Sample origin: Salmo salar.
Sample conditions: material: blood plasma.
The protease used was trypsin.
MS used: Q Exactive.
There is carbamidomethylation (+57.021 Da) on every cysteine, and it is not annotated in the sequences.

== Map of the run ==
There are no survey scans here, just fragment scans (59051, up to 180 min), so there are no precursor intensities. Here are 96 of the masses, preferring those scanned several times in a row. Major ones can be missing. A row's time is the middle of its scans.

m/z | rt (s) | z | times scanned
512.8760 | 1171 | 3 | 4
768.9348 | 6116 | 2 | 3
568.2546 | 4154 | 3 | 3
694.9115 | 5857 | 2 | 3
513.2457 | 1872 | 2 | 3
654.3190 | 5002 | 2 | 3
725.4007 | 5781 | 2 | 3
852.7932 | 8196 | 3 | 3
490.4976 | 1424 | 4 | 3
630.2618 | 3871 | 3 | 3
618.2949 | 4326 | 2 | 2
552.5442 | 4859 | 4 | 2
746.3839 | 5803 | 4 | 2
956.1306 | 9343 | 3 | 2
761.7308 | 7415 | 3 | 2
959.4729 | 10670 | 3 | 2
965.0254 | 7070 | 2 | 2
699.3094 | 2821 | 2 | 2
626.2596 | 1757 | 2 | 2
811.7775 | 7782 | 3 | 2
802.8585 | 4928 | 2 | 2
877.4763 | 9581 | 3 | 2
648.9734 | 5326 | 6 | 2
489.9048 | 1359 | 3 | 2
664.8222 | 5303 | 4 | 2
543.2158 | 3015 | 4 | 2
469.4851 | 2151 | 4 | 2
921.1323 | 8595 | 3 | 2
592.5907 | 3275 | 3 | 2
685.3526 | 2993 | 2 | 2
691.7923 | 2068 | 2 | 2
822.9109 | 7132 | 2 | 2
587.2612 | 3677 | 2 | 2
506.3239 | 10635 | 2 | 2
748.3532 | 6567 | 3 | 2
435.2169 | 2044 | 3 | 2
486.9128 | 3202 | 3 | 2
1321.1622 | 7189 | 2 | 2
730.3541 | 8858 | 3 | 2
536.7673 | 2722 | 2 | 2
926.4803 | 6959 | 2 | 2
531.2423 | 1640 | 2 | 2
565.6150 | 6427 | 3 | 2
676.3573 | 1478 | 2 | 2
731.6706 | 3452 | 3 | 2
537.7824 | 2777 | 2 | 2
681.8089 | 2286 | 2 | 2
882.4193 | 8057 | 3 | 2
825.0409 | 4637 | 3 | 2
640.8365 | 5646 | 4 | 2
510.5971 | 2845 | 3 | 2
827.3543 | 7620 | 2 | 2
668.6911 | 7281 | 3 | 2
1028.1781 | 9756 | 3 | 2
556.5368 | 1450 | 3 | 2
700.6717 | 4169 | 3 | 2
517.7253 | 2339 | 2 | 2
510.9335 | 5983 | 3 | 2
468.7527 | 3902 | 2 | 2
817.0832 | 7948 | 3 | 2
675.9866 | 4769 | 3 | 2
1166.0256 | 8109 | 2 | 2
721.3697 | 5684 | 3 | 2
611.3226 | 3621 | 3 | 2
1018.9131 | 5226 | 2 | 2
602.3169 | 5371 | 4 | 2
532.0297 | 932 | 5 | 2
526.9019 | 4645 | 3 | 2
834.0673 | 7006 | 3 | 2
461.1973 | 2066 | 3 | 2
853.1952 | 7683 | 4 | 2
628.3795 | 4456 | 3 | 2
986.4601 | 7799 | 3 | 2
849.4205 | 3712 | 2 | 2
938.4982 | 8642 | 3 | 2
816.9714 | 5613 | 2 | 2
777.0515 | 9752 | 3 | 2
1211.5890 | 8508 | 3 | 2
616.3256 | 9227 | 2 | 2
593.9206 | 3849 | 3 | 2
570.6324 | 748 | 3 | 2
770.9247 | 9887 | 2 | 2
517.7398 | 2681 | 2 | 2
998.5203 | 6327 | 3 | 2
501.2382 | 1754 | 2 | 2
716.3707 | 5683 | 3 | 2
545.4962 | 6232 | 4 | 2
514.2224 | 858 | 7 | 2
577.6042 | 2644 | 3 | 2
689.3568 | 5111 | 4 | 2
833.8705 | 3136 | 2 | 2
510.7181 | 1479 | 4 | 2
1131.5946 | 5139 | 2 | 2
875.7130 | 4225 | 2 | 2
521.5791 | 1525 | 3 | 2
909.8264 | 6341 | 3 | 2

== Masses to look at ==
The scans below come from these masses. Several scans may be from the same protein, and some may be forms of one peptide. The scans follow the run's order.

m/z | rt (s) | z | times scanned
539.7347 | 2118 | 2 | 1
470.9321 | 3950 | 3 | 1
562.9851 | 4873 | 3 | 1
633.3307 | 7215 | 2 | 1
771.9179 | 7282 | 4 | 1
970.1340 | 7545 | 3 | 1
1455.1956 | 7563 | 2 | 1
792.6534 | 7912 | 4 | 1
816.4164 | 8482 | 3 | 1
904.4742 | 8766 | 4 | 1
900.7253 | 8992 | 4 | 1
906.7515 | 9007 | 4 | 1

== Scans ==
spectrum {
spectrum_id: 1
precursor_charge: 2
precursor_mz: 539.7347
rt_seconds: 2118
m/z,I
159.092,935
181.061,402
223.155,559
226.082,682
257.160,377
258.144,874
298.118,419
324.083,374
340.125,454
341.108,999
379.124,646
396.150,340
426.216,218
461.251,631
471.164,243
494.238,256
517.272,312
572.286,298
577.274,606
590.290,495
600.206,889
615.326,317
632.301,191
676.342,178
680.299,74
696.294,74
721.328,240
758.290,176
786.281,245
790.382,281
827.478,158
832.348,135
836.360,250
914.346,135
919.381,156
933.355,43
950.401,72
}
Proposed sequence: QNDMEWQK - 99%
Fragment annotation: 159.092: imm(W), 226.082: b2-NH3+, 257.160: y2-H2O+, 258.144: y2-NH3+, 340.125: b3-H2O+, 341.108: b3-NH3+, 461.251: y3+, 471.164: b4-H2O+, 572.286: y4-H2O+, 590.290: y4+, 600.206: b5-H2O+, 721.328: y5+, 786.281: b6-H2O+, 836.360: y6+, 914.346: b7-H2O+, 950.401: y7+
Probable co-eluting peptide: YRQEVNM[Oxidation]DAMSTR, 3+, precursor 539.58. Ions: 494.238: y4+, 577.274: b4+, 676.342: b5+, 680.299: y6+, 790.382: b6+

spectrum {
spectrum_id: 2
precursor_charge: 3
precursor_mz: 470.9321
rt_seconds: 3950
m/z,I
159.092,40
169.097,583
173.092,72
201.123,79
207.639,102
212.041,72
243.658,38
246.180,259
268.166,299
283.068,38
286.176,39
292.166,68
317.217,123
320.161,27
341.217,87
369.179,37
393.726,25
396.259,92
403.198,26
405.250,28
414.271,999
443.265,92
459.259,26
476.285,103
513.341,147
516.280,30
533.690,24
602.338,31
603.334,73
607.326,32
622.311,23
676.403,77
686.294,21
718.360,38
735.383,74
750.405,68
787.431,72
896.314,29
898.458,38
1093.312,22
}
Proposed sequence: YKLAMQYVPAVK - 99%
Fragment annotation: 169.097: int(PA), 207.639: y4++, 246.180: y2+, 268.166: int(VPA), 292.166: b2+, 317.217: y3+, 396.259: y4-H2O+, 405.250: b3+, 414.271: y4+, 459.259: b4-NH3+, 476.285: b4+, 513.341: y5+, 607.326: b5+, 676.403: y6+, 718.360: b6-NH3+, 735.383: b6+, 787.431: y7-NH3+, 898.458: b7+

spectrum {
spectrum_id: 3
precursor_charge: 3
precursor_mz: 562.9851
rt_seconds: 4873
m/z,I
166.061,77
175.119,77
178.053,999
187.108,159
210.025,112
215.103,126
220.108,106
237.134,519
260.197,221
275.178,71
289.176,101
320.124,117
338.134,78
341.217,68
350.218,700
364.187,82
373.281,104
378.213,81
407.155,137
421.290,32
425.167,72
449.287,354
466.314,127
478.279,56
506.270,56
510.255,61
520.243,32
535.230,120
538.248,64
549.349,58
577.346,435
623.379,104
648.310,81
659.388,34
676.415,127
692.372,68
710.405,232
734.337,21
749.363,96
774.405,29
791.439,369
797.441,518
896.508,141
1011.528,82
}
Proposed sequence: VHIVQVDVSSSYILK - 99%
Fragment annotation: 187.108: int(VS), 215.103: int(VD), 237.134: b2+, 260.197: y2+, 289.176: b5++, 320.124: int(SSY-H2O), 338.134: int(SSY), 341.217: int(IVQ), 350.218: b3+, 364.187: int(SYI), 373.281: y3+, 421.290: a4+, 425.167: int(SSSY), 449.287: b4+, 478.279: int(HIVQ), 506.270: y9++, 549.349: a5+, 577.346: b5+, 623.379: y5+, 659.388: b6-NH3+, 676.415: b6+, 710.405: y6+, 791.439: b7+, 797.441: y7+, 896.508: y8+, 1011.528: y9+

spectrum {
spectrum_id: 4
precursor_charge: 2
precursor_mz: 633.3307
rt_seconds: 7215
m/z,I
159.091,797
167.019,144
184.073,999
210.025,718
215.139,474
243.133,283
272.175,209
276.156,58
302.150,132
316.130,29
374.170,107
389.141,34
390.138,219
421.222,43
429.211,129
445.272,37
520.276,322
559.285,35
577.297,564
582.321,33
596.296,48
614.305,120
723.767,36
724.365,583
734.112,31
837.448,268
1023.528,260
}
Proposed sequence: LEWLFGPFEK - 99%
Fragment annotation: 159.091: imm(W), 215.139: a2+, 243.133: b2+, 276.156: y2+, 302.150: int(FGP), 316.130: int(EW), 374.170: int(PFE), 429.211: b3+, 520.276: y4+, 559.285: y5-H2O+, 577.297: y5+, 724.365: y6+, 837.448: y7+, 1023.528: y8+

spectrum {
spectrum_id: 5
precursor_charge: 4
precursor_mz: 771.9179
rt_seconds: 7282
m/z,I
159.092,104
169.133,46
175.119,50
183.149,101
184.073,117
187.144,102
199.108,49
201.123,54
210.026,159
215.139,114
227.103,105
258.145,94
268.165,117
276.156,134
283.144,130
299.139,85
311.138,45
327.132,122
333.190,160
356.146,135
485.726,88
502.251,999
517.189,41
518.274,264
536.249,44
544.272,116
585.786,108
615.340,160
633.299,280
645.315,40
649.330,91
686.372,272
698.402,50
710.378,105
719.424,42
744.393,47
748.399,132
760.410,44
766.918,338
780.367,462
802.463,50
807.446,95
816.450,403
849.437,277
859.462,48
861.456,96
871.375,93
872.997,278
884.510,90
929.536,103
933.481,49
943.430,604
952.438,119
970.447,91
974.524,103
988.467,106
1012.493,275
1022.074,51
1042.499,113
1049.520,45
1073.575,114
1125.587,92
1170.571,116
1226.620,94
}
Proposed sequence: IKELVDSVPAHTELVLLNAVYFN[Deamidated]GQWK - 98%
Fragment annotation: 159.092: imm(W), 268.165: int(VPA), 333.190: y2+, 518.274: y4+, 536.249: int(PAHTE), 633.299: y5+, 649.330: int(PAHTEL), 698.402: b6+, 710.378: b13++, 766.918: b14++, 780.367: y6+, 807.446: b15-H2O++, 816.450: b15++, 872.997: b16++, 884.510: b8+, 929.536: b17++, 943.430: y7+, 1022.074: b19++, 1042.499: y8+

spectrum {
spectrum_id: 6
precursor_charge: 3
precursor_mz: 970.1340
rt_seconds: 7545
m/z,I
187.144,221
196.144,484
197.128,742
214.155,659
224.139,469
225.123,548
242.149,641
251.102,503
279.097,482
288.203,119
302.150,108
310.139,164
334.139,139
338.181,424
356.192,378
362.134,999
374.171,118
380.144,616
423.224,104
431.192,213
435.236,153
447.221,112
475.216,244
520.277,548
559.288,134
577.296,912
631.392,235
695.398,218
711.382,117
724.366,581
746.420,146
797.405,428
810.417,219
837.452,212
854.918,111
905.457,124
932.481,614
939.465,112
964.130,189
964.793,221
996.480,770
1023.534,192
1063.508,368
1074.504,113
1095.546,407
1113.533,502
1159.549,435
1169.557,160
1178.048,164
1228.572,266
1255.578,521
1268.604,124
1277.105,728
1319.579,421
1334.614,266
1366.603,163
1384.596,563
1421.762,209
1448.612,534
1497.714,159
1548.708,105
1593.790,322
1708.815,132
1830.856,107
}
Compared with scan 4, this peptide measures about 1642.73 Da heavier. Recurring here: that scan's y4+, y5+, y6+, y7+ and y8+.
Proposed sequence: QLNPTETGEMVDGDRLEWLFGPFEK - 99%
Fragment annotation: 214.155: a2+, 224.139: b2-H2O+, 225.123: b2-NH3+, 242.149: b2+, 302.150: int(FGP), 338.181: b3-H2O+, 356.192: b3+, 374.171: int(PFE), 423.224: y3+, 431.192: int(GPFE), 435.236: b4-H2O+, 520.277: y4+, 559.288: y5-H2O+, 577.296: y5+, 711.382: y11++, 724.366: y6+, 797.405: y13++, 837.452: y7+, 854.918: y14++, 964.130: p-H2O+++, 1023.534: y8+, 1113.533: y19++, 1178.048: y20++, 1228.572: y21++, 1268.604: y22-NH3++, 1277.105: y22++, 1421.762: y11+, 1593.790: y13+, 1708.815: y14+

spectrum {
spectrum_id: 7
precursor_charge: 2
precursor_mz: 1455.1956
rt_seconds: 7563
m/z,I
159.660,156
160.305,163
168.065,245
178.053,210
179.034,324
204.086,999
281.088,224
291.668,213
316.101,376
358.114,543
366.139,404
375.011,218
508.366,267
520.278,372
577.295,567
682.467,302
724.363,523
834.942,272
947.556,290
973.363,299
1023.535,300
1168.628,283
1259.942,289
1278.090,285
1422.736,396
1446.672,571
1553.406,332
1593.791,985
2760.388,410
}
Proposed sequence: QLNPTETGEMVDGDRLEWLFGPFEK selected as M+1 - 60%
Fragment annotation: 520.278: y4+, 577.295: y5+, 724.363: y6+, 1023.535: y8+, 1593.791: y13+

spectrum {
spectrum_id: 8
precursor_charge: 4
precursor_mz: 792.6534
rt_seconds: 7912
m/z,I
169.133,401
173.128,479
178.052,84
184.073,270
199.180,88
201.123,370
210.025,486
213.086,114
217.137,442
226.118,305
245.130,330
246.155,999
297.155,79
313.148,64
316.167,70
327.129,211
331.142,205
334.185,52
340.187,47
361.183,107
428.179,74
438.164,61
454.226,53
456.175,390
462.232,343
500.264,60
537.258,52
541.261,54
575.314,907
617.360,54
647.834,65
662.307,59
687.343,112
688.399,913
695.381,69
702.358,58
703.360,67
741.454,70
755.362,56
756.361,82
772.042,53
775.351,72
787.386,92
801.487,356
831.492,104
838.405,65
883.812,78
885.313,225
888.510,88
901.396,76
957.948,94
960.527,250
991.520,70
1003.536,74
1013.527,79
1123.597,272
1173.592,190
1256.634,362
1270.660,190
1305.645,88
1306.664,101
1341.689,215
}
Proposed sequence: KIGLSELFDSTNLCGLYPDNELLLTDAR - 90%
Fragment annotation: 246.155: y2+, 327.129: int(PDN), 331.142: int(LCG), 361.183: y3+, 456.175: int(PDNE), 462.232: y4+, 575.314: y5+, 688.399: y6+, 741.454: b7+, 801.487: y7+, 888.510: b8+, 1003.536: b9+, 1173.592: b11-H2O+, 1256.634: y11+, 1305.645: b12+
Probable co-eluting peptide: LMAFYETISQAIKA, 2+, precursor 793.42. Ions: 245.130: b2+, 316.167: b3+, 617.360: y6+, 831.492: y8+, 1123.597: y10+, 1270.660: y11+

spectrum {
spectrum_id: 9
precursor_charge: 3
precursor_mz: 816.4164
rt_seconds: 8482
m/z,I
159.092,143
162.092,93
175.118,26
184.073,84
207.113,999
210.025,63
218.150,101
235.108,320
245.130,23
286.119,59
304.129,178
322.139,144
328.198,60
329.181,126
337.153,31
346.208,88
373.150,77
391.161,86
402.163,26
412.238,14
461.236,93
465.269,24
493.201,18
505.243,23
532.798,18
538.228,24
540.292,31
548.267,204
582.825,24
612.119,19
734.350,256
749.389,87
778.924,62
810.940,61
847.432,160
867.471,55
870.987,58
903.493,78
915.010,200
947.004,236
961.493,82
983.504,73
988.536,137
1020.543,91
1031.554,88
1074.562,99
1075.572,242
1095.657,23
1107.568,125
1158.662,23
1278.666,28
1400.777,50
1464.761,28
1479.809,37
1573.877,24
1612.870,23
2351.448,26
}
Proposed sequence: SFSSFSALRPFLM[Oxidation]ILWSDQAK - 99%
Fragment annotation: 159.092: imm(W), 207.113: a2+, 218.150: y2+, 235.108: b2+, 245.130: int(PF), 304.129: b3-H2O+, 322.139: b3+, 328.198: y3-H2O+, 329.181: y3-NH3+, 346.208: y3+, 391.161: b4-H2O+, 402.163: int(SDQA), 461.236: y4+, 538.228: b5-H2O+, 548.267: y5+, 734.350: y6+, 810.940: y13++, 847.432: y7+, 867.471: y14++, 983.504: b9+, 1107.568: y9+, 1464.761: y12+

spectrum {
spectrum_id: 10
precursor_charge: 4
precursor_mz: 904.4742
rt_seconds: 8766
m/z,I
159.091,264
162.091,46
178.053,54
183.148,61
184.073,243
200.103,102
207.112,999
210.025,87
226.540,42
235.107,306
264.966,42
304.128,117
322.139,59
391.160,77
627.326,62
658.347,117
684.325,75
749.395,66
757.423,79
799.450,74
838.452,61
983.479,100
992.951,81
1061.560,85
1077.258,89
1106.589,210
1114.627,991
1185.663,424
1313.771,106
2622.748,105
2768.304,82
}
Proposed sequence: SFSSFSALRPFLM[Oxidation]ILWSDQAKAPLFVGRVTEP selected as M+1 - 60%; alternatively SFSSFSALRPFLM[Oxidation]ILWSDQ[Deamidated]AKAPLFVGRVTEP - 20%; alternatively SFSSFSALRPFLMILW[Oxidation]SDQAKAPLFVGRVTEP selected as M+1 - 5%
Fragment annotation, taking the likeliest candidate: 159.091: imm(W), 200.103: int(QA), 207.112: a2+, 235.107: b2+, 304.128: b3-H2O+, 322.139: b3+, 391.160: b4-H2O+, 658.347: y6+, 757.423: y7+, 983.479: b9+, 1114.627: y10+, 1185.663: y11+, 1313.771: y12+

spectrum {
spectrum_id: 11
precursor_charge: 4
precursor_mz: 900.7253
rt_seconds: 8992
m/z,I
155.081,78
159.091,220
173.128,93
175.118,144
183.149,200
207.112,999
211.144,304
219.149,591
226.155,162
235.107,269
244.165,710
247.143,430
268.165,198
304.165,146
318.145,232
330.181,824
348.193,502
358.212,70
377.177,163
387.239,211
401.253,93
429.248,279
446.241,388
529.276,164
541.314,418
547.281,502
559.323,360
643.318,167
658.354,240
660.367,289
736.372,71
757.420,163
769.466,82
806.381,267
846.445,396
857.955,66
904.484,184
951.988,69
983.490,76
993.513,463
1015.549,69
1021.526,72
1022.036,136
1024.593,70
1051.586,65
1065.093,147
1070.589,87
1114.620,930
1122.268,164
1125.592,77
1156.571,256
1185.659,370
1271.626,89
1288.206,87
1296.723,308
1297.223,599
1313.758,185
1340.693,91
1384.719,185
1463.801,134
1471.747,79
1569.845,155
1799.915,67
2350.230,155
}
Proposed sequence: SFSSFSALRPFLMILWSDQAKAPLFVGRVTEP selected as M+2 - 80%; alternatively SFSSFSALRPFLMILWSDQ[Deamidated]AKAPLFVGRVTEP selected as M+1 - 10%
Either deamidation, or the instrument picked a heavier isotope.
Fragment annotation, taking the likeliest candidate: 159.091: imm(W), 207.112: a2+, 235.107: b2+, 304.165: int(FVG), 358.212: int(PFL), 429.248: int(APLF), 658.354: y6+, 736.372: b13++, 757.420: y7+, 857.955: y16++, 904.484: y8+, 983.490: b9+, 1114.620: y10+, 1185.659: y11+, 1296.723: y12-NH3+, 1313.758: y12+, 1340.693: b12+, 1471.747: b13+

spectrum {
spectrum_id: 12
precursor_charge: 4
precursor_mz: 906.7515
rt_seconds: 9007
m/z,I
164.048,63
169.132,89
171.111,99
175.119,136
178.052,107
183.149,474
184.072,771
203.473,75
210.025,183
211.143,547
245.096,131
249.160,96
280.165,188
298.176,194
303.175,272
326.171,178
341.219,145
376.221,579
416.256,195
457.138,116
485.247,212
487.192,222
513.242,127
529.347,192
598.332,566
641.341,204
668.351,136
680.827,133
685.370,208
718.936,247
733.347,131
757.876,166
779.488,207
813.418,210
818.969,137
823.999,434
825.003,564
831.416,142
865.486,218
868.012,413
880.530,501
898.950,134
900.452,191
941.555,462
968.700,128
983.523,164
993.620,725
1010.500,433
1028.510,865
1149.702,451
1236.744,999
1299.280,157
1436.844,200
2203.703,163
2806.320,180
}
Proposed sequence: LYAHLSQSQPM[Oxidation]QNLLFSPISISGVLTHLLLGAR selected as M+3 - 30%; alternatively LYAHLSQSQPM[Oxidation]KN[Deamidated]LLFSPISISGVLTHLLLGAR selected as M+2 - 30%; alternatively LYAHLSQSQPM[Oxidation]KNLLFSPISISGVLTHLLLGAR selected as M+3 - 25%
Fragment annotation, taking the likeliest candidate: 171.111: int(LG), 175.119: y1+, 183.149: int(PI-CO), 211.143: int(PI), 245.096: int(PM[Oxidation]), 249.160: a2+, 280.165: int(SPI-H2O), 298.176: int(SPI), 303.175: y3+, 341.219: int(NLL), 416.256: y4+, 485.247: b4+, 487.192: int(PM[Oxidation]QN), 529.347: y5+, 598.332: b5+, 685.370: b6+, 718.936: y14++, 779.488: y7+, 813.418: b7+, 823.999: y16++, 880.530: y8+, 900.452: b8+, 993.620: y9+, 1010.500: b9-H2O+, 1028.510: b9+, 1149.702: y11+, 1236.744: y12+, 1436.844: y14+

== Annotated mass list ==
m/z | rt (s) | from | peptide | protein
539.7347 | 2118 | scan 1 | QNDMEWQK | Plasma protease C1 inhibitor (A0A1S3RGH0)
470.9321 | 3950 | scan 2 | YKLAMQYVPAVK | Plasma protease C1 inhibitor (A0A1S3RGH0)
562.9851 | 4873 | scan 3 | VHIVQVDVSSSYILK | Plasma protease C1 inhibitor (A0A1S3RGH0)
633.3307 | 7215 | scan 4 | LEWLFGPFEK | Plasma protease C1 inhibitor (A0A1S3RGH0)
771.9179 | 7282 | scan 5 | IKELVDSVPAHTELVLLNAVYFN[Deamidated]GQWK | Plasma protease C1 inhibitor (A0A1S3RGH0)
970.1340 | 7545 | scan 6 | QLNPTETGEMVDGDRLEWLFGPFEK | Plasma protease C1 inhibitor (A0A1S3RGH0)
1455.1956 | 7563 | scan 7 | QLNPTETGEMVDGDRLEWLFGPFEK selected as M+1 (uncertain) | Plasma protease C1 inhibitor (A0A1S3RGH0), if the peptide is right
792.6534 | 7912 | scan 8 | KIGLSELFDSTNLCGLYPDNELLLTDAR | Plasma protease C1 inhibitor (A0A1S3RGH0)
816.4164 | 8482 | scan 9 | SFSSFSALRPFLM[Oxidation]ILWSDQAK | Plasma protease C1 inhibitor (A0A1S3RGH0)
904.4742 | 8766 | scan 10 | SFSSFSALRPFLM[Oxidation]ILWSDQAKAPLFVGRVTEP selected as M+1 (modification uncertain) | Plasma protease C1 inhibitor (A0A1S3RGH0)
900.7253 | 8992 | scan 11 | SFSSFSALRPFLMILWSDQAKAPLFVGRVTEP selected as M+2 (uncertain) | Plasma protease C1 inhibitor (A0A1S3RGH0)
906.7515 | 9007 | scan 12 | LYAHLSQSQPM[Oxidation]QNLLFSPISISGVLTHLLLGAR selected as M+3 (only a guess) | Plasma protease C1 inhibitor isoform X1 (A0ABM3F5N5), if the peptide is right

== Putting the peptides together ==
- Scans 1, 2, 3, 4, 5, 6, 8, 9, 10 and 11: 9 peptides of Plasma protease C1 inhibitor (LOC106602690, A0A1S3RGH0). These scans cover residues 98-120, 157-181, 386-412, 442-453, 528-555 and 580-611 of its 611 residues. Scan 7 may belong here too.